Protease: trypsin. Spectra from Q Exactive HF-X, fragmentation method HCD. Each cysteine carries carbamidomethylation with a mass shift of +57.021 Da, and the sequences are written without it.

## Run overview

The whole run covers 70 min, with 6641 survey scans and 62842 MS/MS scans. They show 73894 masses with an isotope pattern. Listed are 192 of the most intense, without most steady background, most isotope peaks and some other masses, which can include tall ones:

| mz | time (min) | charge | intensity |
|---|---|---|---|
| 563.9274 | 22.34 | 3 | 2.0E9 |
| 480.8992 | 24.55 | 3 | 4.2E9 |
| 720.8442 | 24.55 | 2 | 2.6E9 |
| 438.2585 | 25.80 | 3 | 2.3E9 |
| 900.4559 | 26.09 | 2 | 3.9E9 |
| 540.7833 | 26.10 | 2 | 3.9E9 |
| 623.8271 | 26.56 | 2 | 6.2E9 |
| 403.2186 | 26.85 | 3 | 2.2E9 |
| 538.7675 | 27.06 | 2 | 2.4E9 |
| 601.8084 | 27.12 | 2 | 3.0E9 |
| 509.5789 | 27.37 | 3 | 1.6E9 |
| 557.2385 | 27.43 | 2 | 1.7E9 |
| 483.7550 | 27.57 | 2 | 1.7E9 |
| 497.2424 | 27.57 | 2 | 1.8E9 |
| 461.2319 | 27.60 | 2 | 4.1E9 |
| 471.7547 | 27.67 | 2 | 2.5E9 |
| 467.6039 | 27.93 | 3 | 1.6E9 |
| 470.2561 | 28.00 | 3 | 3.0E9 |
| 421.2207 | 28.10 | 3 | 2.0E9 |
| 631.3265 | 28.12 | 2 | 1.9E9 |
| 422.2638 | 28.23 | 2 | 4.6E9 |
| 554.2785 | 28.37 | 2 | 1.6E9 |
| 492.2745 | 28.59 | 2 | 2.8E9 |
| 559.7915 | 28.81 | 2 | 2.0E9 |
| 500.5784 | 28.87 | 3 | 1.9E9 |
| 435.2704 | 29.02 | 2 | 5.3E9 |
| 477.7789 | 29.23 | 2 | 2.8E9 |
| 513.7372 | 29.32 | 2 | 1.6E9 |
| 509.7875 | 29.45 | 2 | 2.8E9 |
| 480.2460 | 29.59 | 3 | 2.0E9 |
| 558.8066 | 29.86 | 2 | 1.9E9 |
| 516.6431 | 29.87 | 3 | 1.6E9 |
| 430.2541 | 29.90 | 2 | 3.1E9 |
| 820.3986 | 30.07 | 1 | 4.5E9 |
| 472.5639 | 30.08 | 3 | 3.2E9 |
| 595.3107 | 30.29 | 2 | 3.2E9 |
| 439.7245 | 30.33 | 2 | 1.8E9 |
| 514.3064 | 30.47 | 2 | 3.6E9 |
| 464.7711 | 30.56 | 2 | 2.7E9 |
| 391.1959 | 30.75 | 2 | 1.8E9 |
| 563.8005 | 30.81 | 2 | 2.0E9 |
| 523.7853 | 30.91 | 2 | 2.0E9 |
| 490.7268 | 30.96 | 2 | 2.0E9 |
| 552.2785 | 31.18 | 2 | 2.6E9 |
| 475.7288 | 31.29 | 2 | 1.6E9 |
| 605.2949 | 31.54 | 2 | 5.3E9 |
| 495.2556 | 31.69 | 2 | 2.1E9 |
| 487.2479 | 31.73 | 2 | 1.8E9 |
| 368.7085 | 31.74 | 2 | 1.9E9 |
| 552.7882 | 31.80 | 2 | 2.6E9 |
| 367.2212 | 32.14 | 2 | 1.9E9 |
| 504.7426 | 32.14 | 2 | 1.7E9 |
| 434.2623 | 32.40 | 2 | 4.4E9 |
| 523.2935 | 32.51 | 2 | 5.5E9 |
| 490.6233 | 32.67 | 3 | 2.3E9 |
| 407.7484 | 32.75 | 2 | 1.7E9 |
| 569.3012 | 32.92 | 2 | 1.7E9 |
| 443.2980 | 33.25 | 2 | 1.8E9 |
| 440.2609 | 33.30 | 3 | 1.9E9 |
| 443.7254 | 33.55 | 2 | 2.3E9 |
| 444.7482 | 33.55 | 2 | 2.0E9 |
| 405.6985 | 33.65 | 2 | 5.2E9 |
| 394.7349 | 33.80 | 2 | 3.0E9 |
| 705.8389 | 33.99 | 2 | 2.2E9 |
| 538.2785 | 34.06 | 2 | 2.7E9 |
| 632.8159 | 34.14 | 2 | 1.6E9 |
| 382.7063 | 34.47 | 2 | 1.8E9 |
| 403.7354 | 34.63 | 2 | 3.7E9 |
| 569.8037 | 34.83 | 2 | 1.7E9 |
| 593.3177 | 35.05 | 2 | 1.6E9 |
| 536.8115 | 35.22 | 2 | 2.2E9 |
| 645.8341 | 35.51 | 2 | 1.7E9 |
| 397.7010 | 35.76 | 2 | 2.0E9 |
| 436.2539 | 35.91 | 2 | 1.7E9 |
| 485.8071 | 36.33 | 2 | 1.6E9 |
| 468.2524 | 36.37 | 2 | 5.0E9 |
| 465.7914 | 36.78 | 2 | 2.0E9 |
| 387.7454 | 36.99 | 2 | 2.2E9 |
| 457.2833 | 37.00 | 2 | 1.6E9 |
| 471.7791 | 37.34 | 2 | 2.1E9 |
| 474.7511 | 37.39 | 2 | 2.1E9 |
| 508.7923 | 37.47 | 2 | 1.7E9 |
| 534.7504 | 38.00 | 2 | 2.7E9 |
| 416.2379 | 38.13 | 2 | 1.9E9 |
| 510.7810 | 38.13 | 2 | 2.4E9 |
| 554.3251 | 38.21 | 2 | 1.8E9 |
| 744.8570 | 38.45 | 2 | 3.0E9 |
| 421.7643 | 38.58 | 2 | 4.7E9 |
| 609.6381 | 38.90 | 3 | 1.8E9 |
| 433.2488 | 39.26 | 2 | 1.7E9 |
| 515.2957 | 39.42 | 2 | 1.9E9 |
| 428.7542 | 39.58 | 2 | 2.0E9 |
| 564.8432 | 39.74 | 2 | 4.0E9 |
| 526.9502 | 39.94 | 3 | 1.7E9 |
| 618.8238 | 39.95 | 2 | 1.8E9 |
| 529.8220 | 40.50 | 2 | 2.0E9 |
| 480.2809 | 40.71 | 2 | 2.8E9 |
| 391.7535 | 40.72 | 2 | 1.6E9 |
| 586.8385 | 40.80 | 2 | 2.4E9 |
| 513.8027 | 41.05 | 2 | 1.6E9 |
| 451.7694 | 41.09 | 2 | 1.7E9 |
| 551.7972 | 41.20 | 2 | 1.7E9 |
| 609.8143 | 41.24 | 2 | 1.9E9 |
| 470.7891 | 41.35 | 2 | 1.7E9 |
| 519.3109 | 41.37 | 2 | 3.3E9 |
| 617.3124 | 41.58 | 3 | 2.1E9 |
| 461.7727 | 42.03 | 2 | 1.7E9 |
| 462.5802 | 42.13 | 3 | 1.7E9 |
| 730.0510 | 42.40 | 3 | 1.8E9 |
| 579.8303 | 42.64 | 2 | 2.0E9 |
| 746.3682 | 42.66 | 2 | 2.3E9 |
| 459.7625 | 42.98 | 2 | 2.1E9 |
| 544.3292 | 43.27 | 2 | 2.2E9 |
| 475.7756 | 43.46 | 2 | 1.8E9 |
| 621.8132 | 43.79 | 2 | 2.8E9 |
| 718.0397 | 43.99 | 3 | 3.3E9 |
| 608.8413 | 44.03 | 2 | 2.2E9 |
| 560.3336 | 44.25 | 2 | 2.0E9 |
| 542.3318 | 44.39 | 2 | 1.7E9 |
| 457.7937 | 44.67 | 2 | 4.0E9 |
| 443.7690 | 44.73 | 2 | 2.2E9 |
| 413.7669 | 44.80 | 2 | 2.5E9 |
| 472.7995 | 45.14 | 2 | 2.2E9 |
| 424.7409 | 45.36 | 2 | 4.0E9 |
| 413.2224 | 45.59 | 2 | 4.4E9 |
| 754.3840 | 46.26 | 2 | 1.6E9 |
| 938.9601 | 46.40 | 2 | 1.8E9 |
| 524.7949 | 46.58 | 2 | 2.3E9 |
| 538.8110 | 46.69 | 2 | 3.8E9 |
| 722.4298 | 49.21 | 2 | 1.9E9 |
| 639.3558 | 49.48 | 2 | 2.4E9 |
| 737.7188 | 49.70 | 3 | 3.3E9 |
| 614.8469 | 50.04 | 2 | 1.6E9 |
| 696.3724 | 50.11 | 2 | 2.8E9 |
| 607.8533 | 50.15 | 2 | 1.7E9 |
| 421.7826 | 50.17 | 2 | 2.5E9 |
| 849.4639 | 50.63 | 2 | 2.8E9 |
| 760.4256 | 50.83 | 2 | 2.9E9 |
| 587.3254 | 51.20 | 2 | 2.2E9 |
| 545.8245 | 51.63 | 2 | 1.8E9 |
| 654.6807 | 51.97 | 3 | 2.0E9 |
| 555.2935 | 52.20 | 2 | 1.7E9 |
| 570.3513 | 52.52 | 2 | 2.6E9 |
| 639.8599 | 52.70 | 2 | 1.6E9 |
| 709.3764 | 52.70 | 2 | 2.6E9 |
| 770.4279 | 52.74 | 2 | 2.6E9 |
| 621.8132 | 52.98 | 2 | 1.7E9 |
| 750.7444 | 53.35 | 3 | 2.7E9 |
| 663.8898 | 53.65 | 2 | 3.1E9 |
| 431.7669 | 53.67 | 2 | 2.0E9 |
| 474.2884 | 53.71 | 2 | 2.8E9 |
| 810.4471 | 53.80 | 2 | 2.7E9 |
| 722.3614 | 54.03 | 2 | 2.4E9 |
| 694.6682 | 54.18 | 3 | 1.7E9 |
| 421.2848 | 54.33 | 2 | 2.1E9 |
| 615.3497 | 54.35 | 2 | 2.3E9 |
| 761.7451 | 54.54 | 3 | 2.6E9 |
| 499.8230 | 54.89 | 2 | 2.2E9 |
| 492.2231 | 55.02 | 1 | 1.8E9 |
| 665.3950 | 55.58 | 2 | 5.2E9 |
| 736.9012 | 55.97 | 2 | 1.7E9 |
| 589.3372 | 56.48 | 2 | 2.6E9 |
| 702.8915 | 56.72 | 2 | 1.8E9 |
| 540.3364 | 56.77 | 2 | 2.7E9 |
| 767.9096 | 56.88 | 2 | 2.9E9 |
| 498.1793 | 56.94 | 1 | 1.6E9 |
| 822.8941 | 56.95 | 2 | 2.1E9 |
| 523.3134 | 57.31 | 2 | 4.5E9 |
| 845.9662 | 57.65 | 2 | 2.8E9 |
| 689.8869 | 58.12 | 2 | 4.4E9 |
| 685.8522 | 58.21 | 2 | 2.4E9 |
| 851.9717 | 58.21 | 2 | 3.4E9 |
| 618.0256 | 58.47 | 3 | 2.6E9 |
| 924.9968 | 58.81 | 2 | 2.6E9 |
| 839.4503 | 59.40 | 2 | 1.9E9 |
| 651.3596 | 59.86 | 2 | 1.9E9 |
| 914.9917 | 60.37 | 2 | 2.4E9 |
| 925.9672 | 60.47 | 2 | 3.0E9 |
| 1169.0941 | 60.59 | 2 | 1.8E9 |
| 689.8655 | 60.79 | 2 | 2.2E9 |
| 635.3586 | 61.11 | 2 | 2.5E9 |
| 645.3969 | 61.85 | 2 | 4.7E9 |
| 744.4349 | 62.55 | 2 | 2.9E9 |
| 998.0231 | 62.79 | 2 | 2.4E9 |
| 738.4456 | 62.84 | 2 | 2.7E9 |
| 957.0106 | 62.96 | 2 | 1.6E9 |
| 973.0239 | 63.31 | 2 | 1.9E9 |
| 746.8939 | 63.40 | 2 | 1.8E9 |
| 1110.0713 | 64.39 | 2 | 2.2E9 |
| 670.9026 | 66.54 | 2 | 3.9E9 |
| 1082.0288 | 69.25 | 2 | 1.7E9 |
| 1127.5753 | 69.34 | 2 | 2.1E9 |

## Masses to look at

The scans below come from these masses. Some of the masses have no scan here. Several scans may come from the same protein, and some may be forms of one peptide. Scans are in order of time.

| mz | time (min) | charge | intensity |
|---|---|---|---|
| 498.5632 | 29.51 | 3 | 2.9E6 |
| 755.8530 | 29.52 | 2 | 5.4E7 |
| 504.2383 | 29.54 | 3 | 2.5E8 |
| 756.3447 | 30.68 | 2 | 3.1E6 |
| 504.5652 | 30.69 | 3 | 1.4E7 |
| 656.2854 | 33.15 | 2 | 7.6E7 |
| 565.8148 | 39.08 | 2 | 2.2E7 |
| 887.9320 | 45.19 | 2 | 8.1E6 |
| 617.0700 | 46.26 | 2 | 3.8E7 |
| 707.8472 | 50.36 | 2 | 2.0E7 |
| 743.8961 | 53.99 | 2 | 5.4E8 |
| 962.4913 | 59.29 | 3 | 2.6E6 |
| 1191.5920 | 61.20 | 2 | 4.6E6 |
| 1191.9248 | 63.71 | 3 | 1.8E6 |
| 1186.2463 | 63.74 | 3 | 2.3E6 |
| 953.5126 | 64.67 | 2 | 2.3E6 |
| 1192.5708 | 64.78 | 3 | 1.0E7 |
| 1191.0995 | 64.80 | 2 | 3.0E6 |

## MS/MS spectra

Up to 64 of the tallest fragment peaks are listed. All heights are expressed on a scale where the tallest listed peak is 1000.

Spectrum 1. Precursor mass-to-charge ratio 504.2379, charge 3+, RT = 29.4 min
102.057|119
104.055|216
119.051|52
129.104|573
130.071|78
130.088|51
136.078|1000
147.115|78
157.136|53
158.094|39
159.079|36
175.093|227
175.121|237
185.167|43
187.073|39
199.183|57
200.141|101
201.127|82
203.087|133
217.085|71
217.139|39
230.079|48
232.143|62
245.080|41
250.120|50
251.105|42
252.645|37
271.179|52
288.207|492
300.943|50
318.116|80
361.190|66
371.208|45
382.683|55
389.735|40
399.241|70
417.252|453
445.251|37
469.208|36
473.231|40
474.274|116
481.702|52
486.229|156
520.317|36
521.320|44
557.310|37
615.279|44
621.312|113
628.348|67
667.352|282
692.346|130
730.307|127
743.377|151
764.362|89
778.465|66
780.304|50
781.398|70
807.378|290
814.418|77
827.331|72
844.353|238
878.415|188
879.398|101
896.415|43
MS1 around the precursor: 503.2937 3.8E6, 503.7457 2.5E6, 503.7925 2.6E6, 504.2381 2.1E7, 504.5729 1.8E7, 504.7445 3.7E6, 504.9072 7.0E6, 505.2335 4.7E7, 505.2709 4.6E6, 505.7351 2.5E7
Possible identities:
* AKGNDEDNYSELR - 98%
From: Probable transcriptional regulatory protein RAK27_11645 (RAK27_11645, A0AAW9K3K2)
Assignments:
102.057|119 (immonium E)
104.055|216 (?)
119.051|52 (?)
129.104|573 (?)
130.071|78 (?)
130.088|51 (?)
136.078|1000 (immonium Y)
147.115|78 (?)
157.136|53 (?)
158.094|39 (y1-NH3)
159.079|36 (?)
175.093|227 (?)
175.121|237 (y1)
185.167|43 (?)
187.073|39 (?)
199.183|57 (?)
200.141|101 (b2)
201.127|82 (?)
203.087|133 (?)
217.085|71 (internal SE)
217.139|39 (?)
230.079|48 (internal ND)
232.143|62 (?)
245.080|41 (internal DE)
250.120|50 (?)
251.105|42 (internal YS)
252.645|37 (y4++)
271.179|52 (y2-NH3)
288.207|492 (y2)
300.943|50 (?)
318.116|80 (?)
361.190|66 (?)
371.208|45 (b4)
382.683|55 (y6-NH3++)
389.735|40 (?)
399.241|70 (y3-H2O)
417.252|453 (y3)
445.251|37 (?)
469.208|36 (b5-NH3)
473.231|40 (?)
474.274|116 (?)
481.702|52 (?)
486.229|156 (?)
520.317|36 (?)
521.320|44 (?)
557.310|37 (?)
615.279|44 (b6)
621.312|113 (?)
628.348|67 (?)
667.352|282 (y5)
692.346|130 (?)
730.307|127 (b7)
743.377|151 (?)
764.362|89 (y6-NH3)
778.465|66 (?)
780.304|50 (?)
781.398|70 (y6)
807.378|290 (?)
814.418|77 (?)
827.331|72 (b8-NH3)
844.353|238 (b8)
878.415|188 (y7-H2O)
879.398|101 (y7-NH3)
896.415|43 (y7)
Probably mixed in: MADAM[+15.9949]IEGR (2+), giving b2 203.087, y2 232.143, b3 318.116, y3 361.190, y4 474.274, y5 621.312, y6 692.346, y7 807.378

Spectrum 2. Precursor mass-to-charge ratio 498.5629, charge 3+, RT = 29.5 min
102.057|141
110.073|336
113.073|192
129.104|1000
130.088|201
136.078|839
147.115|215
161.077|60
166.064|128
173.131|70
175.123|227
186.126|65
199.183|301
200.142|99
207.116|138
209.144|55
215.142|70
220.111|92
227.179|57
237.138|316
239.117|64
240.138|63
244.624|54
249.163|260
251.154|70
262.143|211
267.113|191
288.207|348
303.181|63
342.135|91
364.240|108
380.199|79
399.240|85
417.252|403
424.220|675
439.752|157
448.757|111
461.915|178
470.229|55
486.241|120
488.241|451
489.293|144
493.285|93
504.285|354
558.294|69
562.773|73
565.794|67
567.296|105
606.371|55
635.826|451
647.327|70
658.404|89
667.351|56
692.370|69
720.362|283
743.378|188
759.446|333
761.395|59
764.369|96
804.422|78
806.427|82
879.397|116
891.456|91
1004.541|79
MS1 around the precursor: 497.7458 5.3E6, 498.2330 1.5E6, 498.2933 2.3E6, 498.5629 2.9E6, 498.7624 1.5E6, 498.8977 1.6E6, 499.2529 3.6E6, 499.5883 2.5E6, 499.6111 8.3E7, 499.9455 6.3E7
Compared with scan 1, the neutral mass is about 17.03 Da lighter. Recurring here: that scan's b2, y1, y2, y3 and y5. Shifted by that mass: that scan's y6 to 764.369, y7 to 879.397.
Possible identities:
* AKGNDEDN[-17.0265]YSELR - 70%
From: Probable transcriptional regulatory protein RAK27_11645 (RAK27_11645, A0AAW9K3K2), if the peptide is right
Assignments:
102.057|141 (immonium E)
110.073|336 (?)
113.073|192 (?)
129.104|1000 (?)
130.088|201 (?)
136.078|839 (immonium Y)
147.115|215 (?)
161.077|60 (?)
166.064|128 (?)
173.131|70 (?)
175.123|227 (y1)
186.126|65 (?)
199.183|301 (?)
200.142|99 (b2)
207.116|138 (?)
209.144|55 (?)
215.142|70 (?)
220.111|92 (?)
227.179|57 (?)
237.138|316 (?)
239.117|64 (?)
240.138|63 (b3-NH3)
244.624|54 (?)
249.163|260 (?)
251.154|70 (?)
262.143|211 (?)
267.113|191 (?)
288.207|348 (y2)
303.181|63 (?)
342.135|91 (?)
364.240|108 (?)
380.199|79 (?)
399.240|85 (y3-H2O)
417.252|403 (y3)
424.220|675 (?)
439.752|157 (?)
448.757|111 (?)
461.915|178 (?)
470.229|55 (?)
486.241|120 (b5)
488.241|451 (?)
489.293|144 (?)
493.285|93 (?)
504.285|354 (y4)
558.294|69 (?)
562.773|73 (?)
565.794|67 (?)
567.296|105 (?)
606.371|55 (?)
635.826|451 (?)
647.327|70 (?)
658.404|89 (?)
667.351|56 (y5)
692.370|69 (?)
720.362|283 (?)
743.378|188 (?)
759.446|333 (?)
761.395|59 (?)
764.369|96 (y6)
804.422|78 (?)
806.427|82 (?)
879.397|116 (y7)
891.456|91 (?)
1004.541|79 (?)

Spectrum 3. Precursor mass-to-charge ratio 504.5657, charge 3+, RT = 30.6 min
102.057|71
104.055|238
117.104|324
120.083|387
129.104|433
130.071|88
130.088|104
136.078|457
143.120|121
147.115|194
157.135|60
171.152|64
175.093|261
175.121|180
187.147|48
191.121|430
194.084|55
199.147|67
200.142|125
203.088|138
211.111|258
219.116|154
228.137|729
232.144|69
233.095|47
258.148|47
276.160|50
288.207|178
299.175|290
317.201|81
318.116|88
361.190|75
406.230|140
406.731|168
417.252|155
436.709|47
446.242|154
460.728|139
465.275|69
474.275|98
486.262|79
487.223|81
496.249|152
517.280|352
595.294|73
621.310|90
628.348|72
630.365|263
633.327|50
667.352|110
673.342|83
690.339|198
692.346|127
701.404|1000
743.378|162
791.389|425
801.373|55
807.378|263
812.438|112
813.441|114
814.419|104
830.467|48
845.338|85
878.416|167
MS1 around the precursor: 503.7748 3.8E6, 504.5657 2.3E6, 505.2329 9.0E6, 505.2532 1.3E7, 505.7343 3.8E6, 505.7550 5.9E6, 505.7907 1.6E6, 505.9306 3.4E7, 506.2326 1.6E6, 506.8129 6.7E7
Relative to scan 1, the neutral mass is about 0.98 Da heavier. The peaks in common include scan 1's b2, y1, y2, y3 and y5. Moved by the same mass: that scan's b8 to 845.338.
Possible identities:
* AKGN[+0.9840]DEDNYSELR - 70%
From: Probable transcriptional regulatory protein RAK27_11645 (RAK27_11645, A0AAW9K3K2), if the peptide is right
Assignments:
102.057|71 (immonium E)
104.055|238 (?)
117.104|324 (?)
120.083|387 (b3-H2O++)
129.104|433 (?)
130.071|88 (?)
130.088|104 (?)
136.078|457 (immonium Y)
143.120|121 (?)
147.115|194 (?)
157.135|60 (?)
171.152|64 (?)
175.093|261 (?)
175.121|180 (y1)
187.147|48 (?)
191.121|430 (?)
194.084|55 (?)
199.147|67 (?)
200.142|125 (b2)
203.088|138 (?)
211.111|258 (?)
219.116|154 (?)
228.137|729 (?)
232.144|69 (?)
233.095|47 (?)
258.148|47 (?)
276.160|50 (?)
288.207|178 (y2)
299.175|290 (?)
317.201|81 (?)
318.116|88 (?)
361.190|75 (?)
406.230|140 (?)
406.731|168 (?)
417.252|155 (y3)
436.709|47 (?)
446.242|154 (?)
460.728|139 (?)
465.275|69 (?)
474.275|98 (?)
486.262|79 (?)
487.223|81 (b5)
496.249|152 (?)
517.280|352 (?)
595.294|73 (?)
621.310|90 (?)
628.348|72 (?)
630.365|263 (?)
633.327|50 (?)
667.352|110 (y5)
673.342|83 (?)
690.339|198 (?)
692.346|127 (?)
701.404|1000 (?)
743.378|162 (?)
791.389|425 (?)
801.373|55 (?)
807.378|263 (?)
812.438|112 (?)
813.441|114 (?)
814.419|104 (?)
830.467|48 (?)
845.338|85 (b8)
878.416|167 (y7-H2O)

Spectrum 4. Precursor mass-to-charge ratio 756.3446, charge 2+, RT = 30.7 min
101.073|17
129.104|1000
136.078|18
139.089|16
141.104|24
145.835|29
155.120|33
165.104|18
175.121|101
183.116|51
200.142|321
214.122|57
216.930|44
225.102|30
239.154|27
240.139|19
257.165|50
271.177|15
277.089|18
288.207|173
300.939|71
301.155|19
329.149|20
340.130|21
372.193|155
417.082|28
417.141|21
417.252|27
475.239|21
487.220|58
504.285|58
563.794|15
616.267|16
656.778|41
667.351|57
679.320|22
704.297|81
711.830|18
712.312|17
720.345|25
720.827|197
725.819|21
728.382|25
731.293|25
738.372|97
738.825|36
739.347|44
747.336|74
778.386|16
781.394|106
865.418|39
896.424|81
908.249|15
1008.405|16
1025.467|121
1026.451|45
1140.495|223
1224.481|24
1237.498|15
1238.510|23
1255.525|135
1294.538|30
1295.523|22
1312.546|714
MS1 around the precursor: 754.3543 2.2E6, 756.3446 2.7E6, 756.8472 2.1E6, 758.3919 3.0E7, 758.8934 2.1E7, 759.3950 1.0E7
Compared with scan 1, this peptide measures about 0.98 Da heavier. Shared peaks include that scan's b2, y1, y2, y3, y5, y6 and y7. Shifted by that mass: scan 1's b4 to 372.193, b6 to 616.267, b7 to 731.293.
Possible identities:
* AKGN[+0.9840]DEDNYSELR - 99%
From: Probable transcriptional regulatory protein RAK27_11645 (RAK27_11645, A0AAW9K3K2)
Assignments:
101.073|17 (?)
129.104|1000 (?)
136.078|18 (immonium Y)
139.089|16 (?)
141.104|24 (?)
145.835|29 (?)
155.120|33 (?)
165.104|18 (?)
175.121|101 (y1)
183.116|51 (b2-NH3)
200.142|321 (b2)
214.122|57 (?)
216.930|44 (?)
225.102|30 (?)
239.154|27 (b3-H2O)
240.139|19 (b3-NH3)
257.165|50 (b3)
271.177|15 (y2-NH3)
277.089|18 (?)
288.207|173 (y2)
300.939|71 (?)
301.155|19 (internal KGN[+0.9840])
329.149|20 (?)
340.130|21 (?)
372.193|155 (b4)
417.082|28 (?)
417.141|21 (?)
417.252|27 (y3)
475.239|21 (?)
487.220|58 (b5)
504.285|58 (y4)
563.794|15 (?)
616.267|16 (b6)
656.778|41 (y11++)
667.351|57 (y5)
679.320|22 (?)
704.297|81 (?)
711.830|18 (?)
712.312|17 (y12-NH3++)
720.345|25 (?)
720.827|197 (y12++)
725.819|21 (?)
728.382|25 (?)
731.293|25 (b7)
738.372|97 (?)
738.825|36 (?)
739.347|44 (?)
747.336|74 (p-H2O++)
778.386|16 (?)
781.394|106 (y6)
865.418|39 (?)
896.424|81 (y7)
908.249|15 (?)
1008.405|16 (b9)
1025.467|121 (y8)
1026.451|45 (?)
1140.495|223 (y9)
1224.481|24 (b11)
1237.498|15 (?)
1238.510|23 (?)
1255.525|135 (y10)
1294.538|30 (y11-H2O)
1295.523|22 (y11-NH3)
1312.546|714 (y11)

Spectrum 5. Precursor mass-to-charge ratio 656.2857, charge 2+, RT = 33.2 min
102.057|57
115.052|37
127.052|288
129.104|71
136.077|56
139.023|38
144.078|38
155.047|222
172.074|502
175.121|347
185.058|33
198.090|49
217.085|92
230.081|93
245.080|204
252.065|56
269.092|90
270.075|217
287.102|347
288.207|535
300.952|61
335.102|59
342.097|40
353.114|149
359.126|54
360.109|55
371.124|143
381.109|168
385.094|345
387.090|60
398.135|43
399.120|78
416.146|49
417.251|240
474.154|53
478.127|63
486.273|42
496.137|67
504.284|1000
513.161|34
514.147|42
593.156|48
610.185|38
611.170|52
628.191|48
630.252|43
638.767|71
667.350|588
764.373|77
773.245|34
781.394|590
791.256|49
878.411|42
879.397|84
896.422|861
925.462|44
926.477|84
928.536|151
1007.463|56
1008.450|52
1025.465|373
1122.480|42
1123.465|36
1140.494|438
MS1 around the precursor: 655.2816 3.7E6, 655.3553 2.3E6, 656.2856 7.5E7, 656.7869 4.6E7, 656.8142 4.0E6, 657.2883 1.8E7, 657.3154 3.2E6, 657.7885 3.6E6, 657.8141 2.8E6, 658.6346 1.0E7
Against scan 1, this peptide measures about 199.14 Da lighter. Shared peaks include scan 1's y1, y2, y3, y5, y6 and y7. Moved by the same mass: that scan's b4 to 172.074 (b2 here), b6 to 416.146 (b4 here).
Possible identities:
* GNDEDNYSELR - 99%
From: Probable transcriptional regulatory protein RAK27_11645 (RAK27_11645, A0AAW9K3K2)
Assignments:
102.057|57 (immonium E)
115.052|37 (?)
127.052|288 (?)
129.104|71 (?)
136.077|56 (immonium Y)
139.023|38 (?)
144.078|38 (a2)
155.047|222 (b2-NH3)
172.074|502 (b2)
175.121|347 (y1)
185.058|33 (?)
198.090|49 (?)
217.085|92 (internal SE)
230.081|93 (internal ND)
245.080|204 (internal DE)
252.065|56 (?)
269.092|90 (b3-H2O)
270.075|217 (b3-NH3)
287.102|347 (b3)
288.207|535 (y2)
300.952|61 (?)
335.102|59 (?)
342.097|40 (internal DED-H2O)
353.114|149 (?)
359.126|54 (internal NDE)
360.109|55 (internal DED)
371.124|143 (?)
381.109|168 (?)
385.094|345 (?)
387.090|60 (?)
398.135|43 (b4-H2O)
399.120|78 (b4-NH3)
416.146|49 (b4)
417.251|240 (y3)
474.154|53 (internal NDED)
478.127|63 (?)
486.273|42 (y4-H2O)
496.137|67 (?)
504.284|1000 (y4)
513.161|34 (b5-H2O)
514.147|42 (b5-NH3)
593.156|48 (?)
610.185|38 (?)
611.170|52 (?)
628.191|48 (b6-NH3)
630.252|43 (?)
638.767|71 (?)
667.350|588 (y5)
764.373|77 (y6-NH3)
773.245|34 (?)
781.394|590 (y6)
791.256|49 (b7-NH3)
878.411|42 (y7-H2O)
879.397|84 (y7-NH3)
896.422|861 (y7)
925.462|44 (?)
926.477|84 (?)
928.536|151 (?)
1007.463|56 (y8-H2O)
1008.450|52 (?)
1025.465|373 (y8)
1122.480|42 (y9-H2O)
1123.465|36 (y9-NH3)
1140.494|438 (y9)

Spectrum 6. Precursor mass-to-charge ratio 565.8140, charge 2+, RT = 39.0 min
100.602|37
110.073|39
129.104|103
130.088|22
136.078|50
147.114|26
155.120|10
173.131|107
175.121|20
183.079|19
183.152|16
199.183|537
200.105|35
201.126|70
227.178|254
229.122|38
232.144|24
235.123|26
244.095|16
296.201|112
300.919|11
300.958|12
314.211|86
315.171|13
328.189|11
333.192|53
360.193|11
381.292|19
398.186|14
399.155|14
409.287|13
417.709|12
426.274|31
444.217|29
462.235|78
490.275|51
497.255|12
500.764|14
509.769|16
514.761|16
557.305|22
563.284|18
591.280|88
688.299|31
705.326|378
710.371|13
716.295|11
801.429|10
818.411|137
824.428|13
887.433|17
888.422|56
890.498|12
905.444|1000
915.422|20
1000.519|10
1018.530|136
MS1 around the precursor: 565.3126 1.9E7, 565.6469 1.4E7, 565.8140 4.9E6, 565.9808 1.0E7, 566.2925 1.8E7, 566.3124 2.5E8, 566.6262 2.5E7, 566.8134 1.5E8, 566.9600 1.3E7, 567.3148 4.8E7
Possible identities: no reliable match

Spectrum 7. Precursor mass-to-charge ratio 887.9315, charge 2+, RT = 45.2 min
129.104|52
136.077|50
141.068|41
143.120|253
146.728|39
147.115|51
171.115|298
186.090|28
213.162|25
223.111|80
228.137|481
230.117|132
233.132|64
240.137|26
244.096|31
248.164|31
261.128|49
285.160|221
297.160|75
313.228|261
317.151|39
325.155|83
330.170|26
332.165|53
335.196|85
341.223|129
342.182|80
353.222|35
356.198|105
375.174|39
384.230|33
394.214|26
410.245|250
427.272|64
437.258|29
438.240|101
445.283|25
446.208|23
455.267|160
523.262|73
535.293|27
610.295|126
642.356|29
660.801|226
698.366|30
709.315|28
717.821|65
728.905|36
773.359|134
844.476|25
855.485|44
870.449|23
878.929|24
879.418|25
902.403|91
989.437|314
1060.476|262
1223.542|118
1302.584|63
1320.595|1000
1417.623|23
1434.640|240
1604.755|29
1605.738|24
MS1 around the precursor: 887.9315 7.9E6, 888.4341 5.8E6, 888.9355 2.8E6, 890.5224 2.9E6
Possible identities:
* AVGLNPYASEYSGMSTK - 99%
From: ABC transporter permease (RAK27_06515, A0AAW9K0B4)
Assignments:
129.104|52 (y1-H2O)
136.077|50 (immonium Y)
141.068|41 (?)
143.120|253 (a2)
146.728|39 (?)
147.115|51 (y1)
171.115|298 (b2)
186.090|28 (?)
213.162|25 (?)
223.111|80 (?)
228.137|481 (b3)
230.117|132 (?)
233.132|64 (internal PY-CO)
240.137|26 (?)
244.096|31 (?)
248.164|31 (y2)
261.128|49 (internal PY)
285.160|221 (internal GLN)
297.160|75 (?)
313.228|261 (a4)
317.151|39 (?)
325.155|83 (?)
330.170|26 (?)
332.165|53 (internal PYA)
335.196|85 (y3)
341.223|129 (b4)
342.182|80 (?)
353.222|35 (?)
356.198|105 (?)
375.174|39 (internal NPY)
384.230|33 (internal VGLN)
394.214|26 (?)
410.245|250 (?)
427.272|64 (a5)
437.258|29 (b5-H2O)
438.240|101 (b5-NH3)
445.283|25 (?)
446.208|23 (internal NPYA)
455.267|160 (b5)
523.262|73 (y5)
535.293|27 (b6-NH3)
610.295|126 (y6)
642.356|29 (?)
660.801|226 (y12++)
698.366|30 (b7-NH3)
709.315|28 (y13-NH3++)
717.821|65 (y13++)
728.905|36 (?)
773.359|134 (y7)
844.476|25 (?)
855.485|44 (?)
870.449|23 (?)
878.929|24 (p-H2O++)
879.418|25 (p-NH3++)
902.403|91 (y8)
989.437|314 (y9)
1060.476|262 (y10)
1223.542|118 (y11)
1302.584|63 (y12-H2O)
1320.595|1000 (y12)
1417.623|23 (y13-NH3)
1434.640|240 (y13)
1604.755|29 (y15)
1605.738|24 (?)

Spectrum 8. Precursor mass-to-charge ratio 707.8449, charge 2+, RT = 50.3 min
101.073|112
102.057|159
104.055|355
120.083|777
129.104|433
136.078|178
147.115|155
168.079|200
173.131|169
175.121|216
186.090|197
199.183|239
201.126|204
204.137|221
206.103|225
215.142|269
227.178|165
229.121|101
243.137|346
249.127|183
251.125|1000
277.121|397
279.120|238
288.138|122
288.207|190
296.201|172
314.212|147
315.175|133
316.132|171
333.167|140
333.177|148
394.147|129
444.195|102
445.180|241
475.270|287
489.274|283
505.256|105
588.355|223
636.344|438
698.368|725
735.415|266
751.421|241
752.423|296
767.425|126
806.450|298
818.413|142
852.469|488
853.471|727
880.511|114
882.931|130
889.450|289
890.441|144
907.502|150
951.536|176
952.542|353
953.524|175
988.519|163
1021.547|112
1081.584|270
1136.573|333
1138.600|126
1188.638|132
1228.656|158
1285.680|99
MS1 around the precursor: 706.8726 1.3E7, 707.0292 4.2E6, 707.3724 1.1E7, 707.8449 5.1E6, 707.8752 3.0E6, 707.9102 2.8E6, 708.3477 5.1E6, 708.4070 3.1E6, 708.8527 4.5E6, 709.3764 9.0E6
Possible identities:
* MFDNTAVFGVEGK - 99%
From: Probable transcriptional regulatory protein RAK27_11645 (RAK27_11645, A0AAW9K3K2)
Assignments:
101.073|112 (?)
102.057|159 (immonium E)
104.055|355 (immonium M)
120.083|777 (immonium F)
129.104|433 (y1-H2O)
136.078|178 (?)
147.115|155 (y1)
168.079|200 (?)
173.131|169 (?)
175.121|216 (?)
186.090|197 (?)
199.183|239 (?)
201.126|204 (?)
204.137|221 (y2)
206.103|225 (?)
215.142|269 (?)
227.178|165 (?)
229.121|101 (?)
243.137|346 (?)
249.127|183 (?)
251.125|1000 (a2)
277.121|397 (?)
279.120|238 (b2)
288.138|122 (?)
288.207|190 (?)
296.201|172 (?)
314.212|147 (?)
315.175|133 (?)
316.132|171 (?)
333.167|140 (?)
333.177|148 (?)
394.147|129 (b3)
444.195|102 (?)
445.180|241 (?)
475.270|287 (?)
489.274|283 (y5)
505.256|105 (?)
588.355|223 (?)
636.344|438 (y6)
698.368|725 (?)
735.415|266 (y7)
751.421|241 (?)
752.423|296 (?)
767.425|126 (?)
806.450|298 (y8)
818.413|142 (?)
852.469|488 (?)
853.471|727 (?)
880.511|114 (?)
882.931|130 (?)
889.450|289 (?)
890.441|144 (?)
907.502|150 (y9)
951.536|176 (?)
952.542|353 (?)
953.524|175 (?)
988.519|163 (?)
1021.547|112 (y10)
1081.584|270 (?)
1136.573|333 (y11)
1138.600|126 (?)
1188.638|132 (?)
1228.656|158 (?)
1285.680|99 (?)

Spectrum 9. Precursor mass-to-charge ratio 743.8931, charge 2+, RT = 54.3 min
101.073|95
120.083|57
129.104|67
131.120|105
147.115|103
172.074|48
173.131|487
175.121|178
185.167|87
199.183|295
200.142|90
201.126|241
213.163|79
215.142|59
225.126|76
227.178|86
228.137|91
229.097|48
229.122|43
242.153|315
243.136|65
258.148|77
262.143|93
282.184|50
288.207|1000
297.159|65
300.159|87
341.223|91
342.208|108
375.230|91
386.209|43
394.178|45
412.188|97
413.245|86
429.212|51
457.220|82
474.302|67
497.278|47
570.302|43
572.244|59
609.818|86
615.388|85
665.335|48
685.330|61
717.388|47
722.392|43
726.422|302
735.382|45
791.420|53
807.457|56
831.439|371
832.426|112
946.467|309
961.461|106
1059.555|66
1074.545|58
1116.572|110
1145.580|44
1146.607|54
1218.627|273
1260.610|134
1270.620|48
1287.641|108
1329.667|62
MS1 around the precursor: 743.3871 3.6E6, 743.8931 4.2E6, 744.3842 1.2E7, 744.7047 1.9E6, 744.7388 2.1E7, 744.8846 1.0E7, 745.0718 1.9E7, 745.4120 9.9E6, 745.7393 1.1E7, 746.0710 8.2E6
Possible identities:
* LIDALEDLDDVQK - 99%
From: Probable transcriptional regulatory protein RAK27_11645 (RAK27_11645, A0AAW9K3K2)
Assignments:
101.073|95 (immonium Q)
120.083|57 (?)
129.104|67 (y1-H2O)
131.120|105 (?)
147.115|103 (y1)
172.074|48 (?)
173.131|487 (?)
175.121|178 (?)
185.167|87 (?)
199.183|295 (a2)
200.142|90 (?)
201.126|241 (?)
213.163|79 (?)
215.142|59 (?)
225.126|76 (?)
227.178|86 (b2)
228.137|91 (?)
229.097|48 (?)
229.122|43 (?)
242.153|315 (?)
243.136|65 (?)
258.148|77 (y2-NH3)
262.143|93 (?)
282.184|50 (?)
288.207|1000 (?)
297.159|65 (?)
300.159|87 (?)
341.223|91 (?)
342.208|108 (b3)
375.230|91 (?)
386.209|43 (?)
394.178|45 (?)
412.188|97 (?)
413.245|86 (b4)
429.212|51 (?)
457.220|82 (?)
474.302|67 (?)
497.278|47 (?)
570.302|43 (?)
572.244|59 (?)
609.818|86 (?)
615.388|85 (?)
665.335|48 (?)
685.330|61 (?)
717.388|47 (y6)
722.392|43 (?)
726.422|302 (?)
735.382|45 (p-NH3++)
791.420|53 (?)
807.457|56 (?)
831.439|371 (?)
832.426|112 (?)
946.467|309 (?)
961.461|106 (y8)
1059.555|66 (?)
1074.545|58 (y9)
1116.572|110 (?)
1145.580|44 (y10)
1146.607|54 (?)
1218.627|273 (?)
1260.610|134 (y11)
1270.620|48 (?)
1287.641|108 (?)
1329.667|62 (?)
Probably mixed in: SLGNGIDPMEVIDK (2+), giving b2 201.126, y2 262.143, y3 375.230, b5 429.212, y4 474.302, y7 831.439, y8 946.467, y9 1059.555, y10 1116.572, y12 1287.641

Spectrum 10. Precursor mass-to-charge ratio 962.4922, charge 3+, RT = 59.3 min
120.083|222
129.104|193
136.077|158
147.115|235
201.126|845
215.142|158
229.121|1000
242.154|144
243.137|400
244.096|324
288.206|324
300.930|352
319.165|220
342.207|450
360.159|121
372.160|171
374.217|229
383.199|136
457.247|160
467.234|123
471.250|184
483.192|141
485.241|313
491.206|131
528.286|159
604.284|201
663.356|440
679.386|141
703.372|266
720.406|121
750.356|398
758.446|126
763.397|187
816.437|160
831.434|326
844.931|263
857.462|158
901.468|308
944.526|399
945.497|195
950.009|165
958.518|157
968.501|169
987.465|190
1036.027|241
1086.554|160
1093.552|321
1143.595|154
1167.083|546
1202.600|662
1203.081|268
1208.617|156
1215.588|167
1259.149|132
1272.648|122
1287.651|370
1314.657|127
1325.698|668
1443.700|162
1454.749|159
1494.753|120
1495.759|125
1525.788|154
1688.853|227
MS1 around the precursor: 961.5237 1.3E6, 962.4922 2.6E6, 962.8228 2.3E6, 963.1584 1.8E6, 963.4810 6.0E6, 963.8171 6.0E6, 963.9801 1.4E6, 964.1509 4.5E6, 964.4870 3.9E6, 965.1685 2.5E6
Possible identities:
* DILEEDGQAIIYAEPADFHAVQEALK - 90%
From: Probable transcriptional regulatory protein RAK27_11645 (RAK27_11645, A0AAW9K3K2)
Assignments:
120.083|222 (immonium F)
129.104|193 (y1-H2O)
136.077|158 (immonium Y)
147.115|235 (y1)
201.126|845 (a2)
215.142|158 (?)
229.121|1000 (b2)
242.154|144 (?)
243.137|400 (?)
244.096|324 (?)
288.206|324 (?)
300.930|352 (?)
319.165|220 (?)
342.207|450 (b3)
360.159|121 (?)
372.160|171 (?)
374.217|229 (?)
383.199|136 (?)
457.247|160 (?)
467.234|123 (?)
471.250|184 (b4)
483.192|141 (?)
485.241|313 (?)
491.206|131 (?)
528.286|159 (?)
604.284|201 (?)
663.356|440 (y12++)
679.386|141 (?)
703.372|266 (?)
720.406|121 (?)
750.356|398 (?)
758.446|126 (y7)
763.397|187 (y14++)
816.437|160 (?)
831.434|326 (?)
844.931|263 (y15++)
857.462|158 (?)
901.468|308 (y16++)
944.526|399 (?)
945.497|195 (?)
950.009|165 (?)
958.518|157 (?)
968.501|169 (?)
987.465|190 (?)
1036.027|241 (?)
1086.554|160 (?)
1093.552|321 (?)
1143.595|154 (y21++)
1167.083|546 (?)
1202.600|662 (?)
1203.081|268 (?)
1208.617|156 (?)
1215.588|167 (?)
1259.149|132 (?)
1272.648|122 (?)
1287.651|370 (?)
1314.657|127 (?)
1325.698|668 (y12)
1443.700|162 (?)
1454.749|159 (y13)
1494.753|120 (?)
1495.759|125 (?)
1525.788|154 (y14)
1688.853|227 (y15)
Probably mixed in: GADAGLAFDGDGDRVIAVDELGQIVDGDK (3+), giving b3 244.096, y3 319.165, b5 372.160, b6 485.241, y8 831.434

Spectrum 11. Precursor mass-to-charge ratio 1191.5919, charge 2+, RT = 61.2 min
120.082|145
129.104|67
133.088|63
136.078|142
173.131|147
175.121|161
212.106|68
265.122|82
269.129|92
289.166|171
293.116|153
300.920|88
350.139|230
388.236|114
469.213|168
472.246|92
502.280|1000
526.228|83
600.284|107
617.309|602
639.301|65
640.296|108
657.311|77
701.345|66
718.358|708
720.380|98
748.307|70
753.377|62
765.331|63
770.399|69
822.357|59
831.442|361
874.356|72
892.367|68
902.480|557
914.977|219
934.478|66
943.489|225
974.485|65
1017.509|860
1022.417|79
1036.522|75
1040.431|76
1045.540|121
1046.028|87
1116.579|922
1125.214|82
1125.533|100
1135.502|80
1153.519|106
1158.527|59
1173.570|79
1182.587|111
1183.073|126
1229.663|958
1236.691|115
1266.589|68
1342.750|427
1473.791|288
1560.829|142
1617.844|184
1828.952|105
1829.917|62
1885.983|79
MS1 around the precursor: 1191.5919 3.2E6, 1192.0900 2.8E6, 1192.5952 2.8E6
Possible identities:
* YEGFGPNGSMIIVDALTN[+0.9840]NVNR - 95%
From: Probable transcriptional regulatory protein RAK27_11645 (RAK27_11645, A0AAW9K3K2)
Assignments:
120.082|145 (immonium F)
129.104|67 (?)
133.088|63 (?)
136.078|142 (immonium Y)
173.131|147 (?)
175.121|161 (y1)
212.106|68 (internal PN)
265.122|82 (a2)
269.129|92 (internal GPN)
289.166|171 (y2)
293.116|153 (b2)
300.920|88 (?)
350.139|230 (b3)
388.236|114 (y3)
469.213|168 (?)
472.246|92 (?)
502.280|1000 (y4)
526.228|83 (?)
600.284|107 (y5-NH3)
617.309|602 (y5)
639.301|65 (?)
640.296|108 (?)
657.311|77 (?)
701.345|66 (?)
718.358|708 (y6)
720.380|98 (?)
748.307|70 (b7-NH3)
753.377|62 (?)
765.331|63 (b7)
770.399|69 (?)
822.357|59 (b8)
831.442|361 (y7)
874.356|72 (?)
892.367|68 (b9-NH3)
902.480|557 (y8)
914.977|219 (y17++)
934.478|66 (y18-H2O++)
943.489|225 (y18++)
974.485|65 (?)
1017.509|860 (y9)
1022.417|79 (b10-H2O)
1036.522|75 (y20-H2O++)
1040.431|76 (b10)
1045.540|121 (y20++)
1046.028|87 (?)
1116.579|922 (y10)
1125.214|82 (?)
1125.533|100 (?)
1135.502|80 (b11-H2O)
1153.519|106 (b11)
1158.527|59 (?)
1173.570|79 (?)
1182.587|111 (p-H2O++)
1183.073|126 (p-NH3++)
1229.663|958 (y11)
1236.691|115 (?)
1266.589|68 (b12)
1342.750|427 (y12)
1473.791|288 (y13)
1560.829|142 (y14)
1617.844|184 (y15)
1828.952|105 (y17)
1829.917|62 (?)
1885.983|79 (y18)

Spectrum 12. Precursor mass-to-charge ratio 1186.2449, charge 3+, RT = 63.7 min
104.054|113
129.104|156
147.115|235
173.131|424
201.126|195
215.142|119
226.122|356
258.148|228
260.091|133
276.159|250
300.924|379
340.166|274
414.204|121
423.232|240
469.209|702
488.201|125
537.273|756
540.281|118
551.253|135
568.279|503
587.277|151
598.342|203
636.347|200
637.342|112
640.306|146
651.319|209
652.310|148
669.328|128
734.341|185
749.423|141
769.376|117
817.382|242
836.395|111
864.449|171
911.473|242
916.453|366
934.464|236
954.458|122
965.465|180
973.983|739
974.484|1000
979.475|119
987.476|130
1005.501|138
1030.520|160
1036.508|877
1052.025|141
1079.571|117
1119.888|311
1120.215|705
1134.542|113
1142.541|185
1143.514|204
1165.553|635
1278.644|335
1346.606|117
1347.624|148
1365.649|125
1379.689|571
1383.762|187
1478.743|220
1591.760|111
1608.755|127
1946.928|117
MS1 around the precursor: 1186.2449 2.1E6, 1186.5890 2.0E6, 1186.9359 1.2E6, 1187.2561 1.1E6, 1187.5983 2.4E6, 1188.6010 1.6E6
Possible identities:
* ASGIEEFTVAETEMLPQNEVTLEGDDLVNFEK selected as M+2 - 98%
From: Probable transcriptional regulatory protein RAK27_11645 (RAK27_11645, A0AAW9K3K2)
Assignments:
104.054|113 (immonium M)
129.104|156 (y1-H2O)
147.115|235 (y1)
173.131|424 (internal TV-CO)
201.126|195 (internal TV)
215.142|119 (internal TL)
226.122|356 (internal PQ)
258.148|228 (y2-H2O)
260.091|133 (?)
276.159|250 (y2)
300.924|379 (?)
340.166|274 (internal PQN)
414.204|121 (?)
423.232|240 (y3)
469.209|702 (internal PQNE)
488.201|125 (?)
537.273|756 (y4)
540.281|118 (?)
551.253|135 (?)
568.279|503 (internal PQNEV)
587.277|151 (b6)
598.342|203 (?)
636.347|200 (y5)
637.342|112 (?)
640.306|146 (?)
651.319|209 (?)
652.310|148 (?)
669.328|128 (internal PQNEVT)
734.341|185 (b7)
749.423|141 (y6)
769.376|117 (?)
817.382|242 (b8-H2O)
836.395|111 (?)
864.449|171 (y7)
911.473|242 (?)
916.453|366 (b9-H2O)
934.464|236 (b9)
954.458|122 (?)
965.465|180 (y17-NH3++)
973.983|739 (y17++)
974.484|1000 (y17++ 13C)
979.475|119 (y8)
987.476|130 (b10-H2O)
1005.501|138 (b10)
1030.520|160 (y18++)
1036.508|877 (y9)
1052.025|141 (?)
1079.571|117 (?)
1119.888|311 (?)
1120.215|705 (?)
1134.542|113 (b11)
1142.541|185 (?)
1143.514|204 (?)
1165.553|635 (y10)
1278.644|335 (y11)
1346.606|117 (b13-H2O)
1347.624|148 (?)
1365.649|125 (?)
1379.689|571 (y12)
1383.762|187 (?)
1478.743|220 (y13)
1591.760|111 (?)
1608.755|127 (b15)
1946.928|117 (y17)

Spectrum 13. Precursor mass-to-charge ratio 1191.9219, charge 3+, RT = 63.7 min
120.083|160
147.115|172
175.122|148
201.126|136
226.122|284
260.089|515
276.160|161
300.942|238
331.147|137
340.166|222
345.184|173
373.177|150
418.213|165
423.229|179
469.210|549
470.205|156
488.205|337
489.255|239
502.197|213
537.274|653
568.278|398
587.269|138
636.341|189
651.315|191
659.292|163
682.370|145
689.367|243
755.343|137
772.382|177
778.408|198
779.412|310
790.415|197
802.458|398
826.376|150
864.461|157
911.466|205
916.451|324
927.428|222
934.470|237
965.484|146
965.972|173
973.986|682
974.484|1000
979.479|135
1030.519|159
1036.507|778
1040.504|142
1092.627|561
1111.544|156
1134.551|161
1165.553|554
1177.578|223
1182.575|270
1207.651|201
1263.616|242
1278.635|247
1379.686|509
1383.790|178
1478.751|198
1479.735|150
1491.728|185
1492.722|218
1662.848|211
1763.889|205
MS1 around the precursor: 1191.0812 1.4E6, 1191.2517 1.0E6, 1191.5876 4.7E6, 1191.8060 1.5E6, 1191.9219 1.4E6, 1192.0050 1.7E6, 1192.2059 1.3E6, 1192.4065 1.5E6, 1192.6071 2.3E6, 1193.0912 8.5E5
Possible identities:
* ASGIEEFTVAETEM[+15.9949]LPQNEVTLEGDDLVNFEK selected as M+3 - 98%
From: Probable transcriptional regulatory protein RAK27_11645 (RAK27_11645, A0AAW9K3K2)
Assignments:
120.083|160 (immonium F)
147.115|172 (y1)
175.122|148 (?)
201.126|136 (?)
226.122|284 (?)
260.089|515 (?)
276.160|161 (y2)
300.942|238 (?)
331.147|137 (?)
340.166|222 (internal PQN)
345.184|173 (?)
373.177|150 (?)
418.213|165 (?)
423.229|179 (y3)
469.210|549 (internal PQNE)
470.205|156 (?)
488.205|337 (?)
489.255|239 (?)
502.197|213 (?)
537.274|653 (y4)
568.278|398 (internal PQNEV)
587.269|138 (b6)
636.341|189 (y5)
651.315|191 (?)
659.292|163 (?)
682.370|145 (?)
689.367|243 (?)
755.343|137 (?)
772.382|177 (?)
778.408|198 (?)
779.412|310 (?)
790.415|197 (?)
802.458|398 (?)
826.376|150 (?)
864.461|157 (y7)
911.466|205 (?)
916.451|324 (b9-H2O)
927.428|222 (?)
934.470|237 (b9)
965.484|146 (y17-NH3++)
965.972|173 (?)
973.986|682 (y17++)
974.484|1000 (y17++ 13C)
979.479|135 (y8)
1030.519|159 (y18++)
1036.507|778 (y9)
1040.504|142 (?)
1092.627|561 (?)
1111.544|156 (?)
1134.551|161 (b11)
1165.553|554 (y10)
1177.578|223 (?)
1182.575|270 (?)
1207.651|201 (?)
1263.616|242 (?)
1278.635|247 (y11)
1379.686|509 (y12)
1383.790|178 (?)
1478.751|198 (y13)
1479.735|150 (?)
1491.728|185 (?)
1492.722|218 (y26++)
1662.848|211 (?)
1763.889|205 (?)

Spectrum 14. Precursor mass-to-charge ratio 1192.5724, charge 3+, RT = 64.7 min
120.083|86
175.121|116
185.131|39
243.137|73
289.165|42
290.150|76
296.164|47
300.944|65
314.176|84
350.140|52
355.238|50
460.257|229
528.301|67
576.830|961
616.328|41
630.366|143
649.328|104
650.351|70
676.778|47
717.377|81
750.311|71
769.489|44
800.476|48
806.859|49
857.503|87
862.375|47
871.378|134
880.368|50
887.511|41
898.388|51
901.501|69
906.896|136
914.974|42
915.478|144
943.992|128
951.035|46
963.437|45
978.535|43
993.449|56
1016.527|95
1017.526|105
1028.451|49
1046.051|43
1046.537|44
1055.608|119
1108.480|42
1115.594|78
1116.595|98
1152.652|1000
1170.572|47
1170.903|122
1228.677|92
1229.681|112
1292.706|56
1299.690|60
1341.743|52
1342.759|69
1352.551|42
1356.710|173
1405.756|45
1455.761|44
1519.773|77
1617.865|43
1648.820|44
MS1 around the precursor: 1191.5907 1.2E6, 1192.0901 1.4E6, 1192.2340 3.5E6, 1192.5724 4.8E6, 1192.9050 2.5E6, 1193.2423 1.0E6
Possible identities:
* GSGDETYSELRYEGFGPNGSMIIVDALTNNVNR - 90%
From: a variant or close relative of Probable transcriptional regulatory protein RAK27_11645 (RAK27_11645, A0AAW9K3K2)
Assignments:
120.083|86 (immonium F)
175.121|116 (y1)
185.131|39 (?)
243.137|73 (?)
289.165|42 (y2)
290.150|76 (?)
296.164|47 (?)
300.944|65 (?)
314.176|84 (?)
350.140|52 (?)
355.238|50 (?)
460.257|229 (?)
528.301|67 (?)
576.830|961 (?)
616.328|41 (y5)
630.366|143 (?)
649.328|104 (?)
650.351|70 (?)
676.778|47 (?)
717.377|81 (y6)
750.311|71 (?)
769.489|44 (?)
800.476|48 (?)
806.859|49 (?)
857.503|87 (?)
862.375|47 (?)
871.378|134 (?)
880.368|50 (?)
887.511|41 (?)
898.388|51 (?)
901.501|69 (y8)
906.896|136 (?)
914.974|42 (?)
915.478|144 (?)
943.992|128 (?)
951.035|46 (?)
963.437|45 (?)
978.535|43 (?)
993.449|56 (?)
1016.527|95 (y9)
1017.526|105 (y9 13C)
1028.451|49 (?)
1046.051|43 (?)
1046.537|44 (?)
1055.608|119 (?)
1108.480|42 (?)
1115.594|78 (y10)
1116.595|98 (y10 13C)
1152.652|1000 (?)
1170.572|47 (?)
1170.903|122 (?)
1228.677|92 (y11)
1229.681|112 (y11 13C)
1292.706|56 (?)
1299.690|60 (?)
1341.743|52 (?)
1342.759|69 (?)
1352.551|42 (?)
1356.710|173 (?)
1405.756|45 (?)
1455.761|44 (?)
1519.773|77 (?)
1617.865|43 (?)
1648.820|44 (?)

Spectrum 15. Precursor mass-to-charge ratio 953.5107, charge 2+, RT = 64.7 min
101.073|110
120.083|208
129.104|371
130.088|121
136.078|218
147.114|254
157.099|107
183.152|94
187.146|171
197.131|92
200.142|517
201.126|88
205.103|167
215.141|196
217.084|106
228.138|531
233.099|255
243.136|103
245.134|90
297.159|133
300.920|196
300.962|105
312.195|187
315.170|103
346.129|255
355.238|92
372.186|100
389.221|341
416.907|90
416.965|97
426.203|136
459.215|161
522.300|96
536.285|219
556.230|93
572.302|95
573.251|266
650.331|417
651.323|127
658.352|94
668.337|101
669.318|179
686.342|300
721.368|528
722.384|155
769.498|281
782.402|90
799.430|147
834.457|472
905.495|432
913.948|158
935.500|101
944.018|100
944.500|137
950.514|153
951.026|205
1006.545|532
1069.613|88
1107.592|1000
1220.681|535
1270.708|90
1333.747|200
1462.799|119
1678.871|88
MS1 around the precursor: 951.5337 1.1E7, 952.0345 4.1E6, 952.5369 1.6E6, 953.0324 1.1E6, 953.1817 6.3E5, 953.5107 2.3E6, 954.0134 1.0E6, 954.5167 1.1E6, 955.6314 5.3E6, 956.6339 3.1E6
Possible identities:
* NLSEELLTTALANFNQK - 99%
From: Helix-turn-helix domain-containing protein (RAK27_14245, A0AAW9JW28)
Assignments:
101.073|110 (immonium Q)
120.083|208 (immonium F)
129.104|371 (y1-H2O)
130.088|121 (y1-NH3)
136.078|218 (?)
147.114|254 (y1)
157.099|107 (?)
183.152|94 (?)
187.146|171 (internal LT-CO)
197.131|92 (internal LT-H2O)
200.142|517 (a2)
201.126|88 (internal LS)
205.103|167 (?)
215.141|196 (internal LT)
217.084|106 (internal SE)
228.138|531 (b2)
233.099|255 (?)
243.136|103 (internal EL)
245.134|90 (?)
297.159|133 (b3-H2O)
300.920|196 (?)
300.962|105 (?)
312.195|187 (?)
315.170|103 (b3)
346.129|255 (internal SEE)
355.238|92 (?)
372.186|100 (y3-NH3)
389.221|341 (y3)
416.907|90 (?)
416.965|97 (?)
426.203|136 (b4-H2O)
459.215|161 (internal LSEE)
522.300|96 (?)
536.285|219 (y4)
556.230|93 (b5-NH3)
572.302|95 (?)
573.251|266 (b5)
650.331|417 (y5)
651.323|127 (?)
658.352|94 (a6)
668.337|101 (b6-H2O)
669.318|179 (b6-NH3)
686.342|300 (b6)
721.368|528 (y6)
722.384|155 (?)
769.498|281 (?)
782.402|90 (b7-NH3)
799.430|147 (b7)
834.457|472 (y7)
905.495|432 (y8)
913.948|158 (?)
935.500|101 (?)
944.018|100 (?)
944.500|137 (p-H2O++)
950.514|153 (?)
951.026|205 (?)
1006.545|532 (y9)
1069.613|88 (?)
1107.592|1000 (y10)
1220.681|535 (y11)
1270.708|90 (?)
1333.747|200 (y12)
1462.799|119 (y13)
1678.871|88 (y15)

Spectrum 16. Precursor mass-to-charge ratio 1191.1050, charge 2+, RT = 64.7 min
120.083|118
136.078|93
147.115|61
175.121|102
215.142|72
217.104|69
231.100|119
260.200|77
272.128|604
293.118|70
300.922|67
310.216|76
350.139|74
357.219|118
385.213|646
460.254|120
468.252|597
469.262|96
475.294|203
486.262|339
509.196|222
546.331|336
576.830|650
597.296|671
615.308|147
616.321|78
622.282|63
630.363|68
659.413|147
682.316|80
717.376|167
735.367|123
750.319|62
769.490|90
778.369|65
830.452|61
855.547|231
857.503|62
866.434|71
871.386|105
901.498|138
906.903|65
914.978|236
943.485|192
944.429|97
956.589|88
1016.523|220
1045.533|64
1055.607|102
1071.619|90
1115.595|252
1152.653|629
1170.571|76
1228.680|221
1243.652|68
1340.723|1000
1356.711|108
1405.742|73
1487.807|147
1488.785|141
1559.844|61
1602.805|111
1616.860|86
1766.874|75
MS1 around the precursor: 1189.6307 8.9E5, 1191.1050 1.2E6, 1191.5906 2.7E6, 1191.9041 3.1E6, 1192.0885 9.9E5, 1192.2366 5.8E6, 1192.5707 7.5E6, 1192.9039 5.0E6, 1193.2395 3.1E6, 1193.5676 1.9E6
Against scan 11, the neutral mass is about 0.97 Da lighter. The peaks in common include scan 11's b2, b3 and y1. Shifted by that mass: scan 11's y5 to 616.321, y6 to 717.376, y7 to 830.452, y8 to 901.498, y9 to 1016.523.
Possible identities:
* YEGFGPNGSMIIVDALTNNVNR - 90%
From: Probable transcriptional regulatory protein RAK27_11645 (RAK27_11645, A0AAW9K3K2)
Assignments:
120.083|118 (immonium F)
136.078|93 (immonium Y)
147.115|61 (?)
175.121|102 (y1)
215.142|72 (?)
217.104|69 (?)
231.100|119 (?)
260.200|77 (?)
272.128|604 (?)
293.118|70 (b2)
300.922|67 (?)
310.216|76 (?)
350.139|74 (b3)
357.219|118 (?)
385.213|646 (?)
460.254|120 (?)
468.252|597 (?)
469.262|96 (?)
475.294|203 (?)
486.262|339 (?)
509.196|222 (?)
546.331|336 (?)
576.830|650 (?)
597.296|671 (?)
615.308|147 (?)
616.321|78 (y5)
622.282|63 (?)
630.363|68 (?)
659.413|147 (?)
682.316|80 (?)
717.376|167 (y6)
735.367|123 (?)
750.319|62 (?)
769.490|90 (?)
778.369|65 (?)
830.452|61 (y7)
855.547|231 (?)
857.503|62 (?)
866.434|71 (?)
871.386|105 (?)
901.498|138 (y8)
906.903|65 (?)
914.978|236 (?)
943.485|192 (?)
944.429|97 (?)
956.589|88 (?)
1016.523|220 (y9)
1045.533|64 (?)
1055.607|102 (?)
1071.619|90 (?)
1115.595|252 (y10)
1152.653|629 (?)
1170.571|76 (?)
1228.680|221 (y11)
1243.652|68 (?)
1340.723|1000 (?)
1356.711|108 (?)
1405.742|73 (?)
1487.807|147 (?)
1488.785|141 (?)
1559.844|61 (y14)
1602.805|111 (?)
1616.860|86 (y15)
1766.874|75 (?)

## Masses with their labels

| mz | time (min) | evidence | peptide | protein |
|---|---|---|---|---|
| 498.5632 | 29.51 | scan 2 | AKGNDEDN[-17.0265]YSELR (uncertain) | Probable transcriptional regulatory protein RAK27_11645 (A0AAW9K3K2), if the peptide is right |
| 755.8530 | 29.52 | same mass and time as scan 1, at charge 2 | AKGNDEDNYSELR | Probable transcriptional regulatory protein RAK27_11645 (A0AAW9K3K2) |
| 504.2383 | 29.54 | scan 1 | AKGNDEDNYSELR | Probable transcriptional regulatory protein RAK27_11645 (A0AAW9K3K2) |
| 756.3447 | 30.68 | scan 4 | AKGN[+0.9840]DEDNYSELR | Probable transcriptional regulatory protein RAK27_11645 (A0AAW9K3K2) |
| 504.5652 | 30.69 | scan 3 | AKGN[+0.9840]DEDNYSELR (uncertain) | Probable transcriptional regulatory protein RAK27_11645 (A0AAW9K3K2), if the peptide is right |
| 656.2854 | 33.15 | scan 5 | GNDEDNYSELR | Probable transcriptional regulatory protein RAK27_11645 (A0AAW9K3K2) |
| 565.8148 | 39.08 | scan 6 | unknown | - |
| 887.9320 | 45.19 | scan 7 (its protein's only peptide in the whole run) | AVGLNPYASEYSGMSTK | ABC transporter permease (A0AAW9K0B4) (rests on one peptide) |
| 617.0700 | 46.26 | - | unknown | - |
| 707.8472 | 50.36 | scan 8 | MFDNTAVFGVEGK | Probable transcriptional regulatory protein RAK27_11645 (A0AAW9K3K2) |
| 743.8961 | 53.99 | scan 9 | LIDALEDLDDVQK | Probable transcriptional regulatory protein RAK27_11645 (A0AAW9K3K2) |
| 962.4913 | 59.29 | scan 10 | DILEEDGQAIIYAEPADFHAVQEALK | Probable transcriptional regulatory protein RAK27_11645 (A0AAW9K3K2) |
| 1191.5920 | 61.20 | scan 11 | YEGFGPNGSMIIVDALTN[+0.9840]NVNR | Probable transcriptional regulatory protein RAK27_11645 (A0AAW9K3K2) |
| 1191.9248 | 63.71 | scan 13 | ASGIEEFTVAETEM[+15.9949]LPQNEVTLEGDDLVNFEK selected as M+3 | Probable transcriptional regulatory protein RAK27_11645 (A0AAW9K3K2) |
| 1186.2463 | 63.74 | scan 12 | ASGIEEFTVAETEMLPQNEVTLEGDDLVNFEK selected as M+2 | Probable transcriptional regulatory protein RAK27_11645 (A0AAW9K3K2) |
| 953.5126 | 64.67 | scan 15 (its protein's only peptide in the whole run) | NLSEELLTTALANFNQK | Helix-turn-helix domain-containing protein (A0AAW9JW28) (rests on one peptide) |
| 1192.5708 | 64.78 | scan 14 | GSGDETYSELRYEGFGPNGSMIIVDALTNNVNR | a variant or close relative of Probable transcriptional regulatory protein RAK27_11645 (A0AAW9K3K2) |
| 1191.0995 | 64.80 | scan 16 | YEGFGPNGSMIIVDALTNNVNR | Probable transcriptional regulatory protein RAK27_11645 (A0AAW9K3K2) |

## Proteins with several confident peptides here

- Scans 1, 4, 5, 8, 9, 10, 11, 12, 13, 14 and 16: 8 peptides of Probable transcriptional regulatory protein RAK27_11645 (RAK27_11645, A0AAW9K3K2) or of its close relatives. Scans 2 and 3 may belong here too.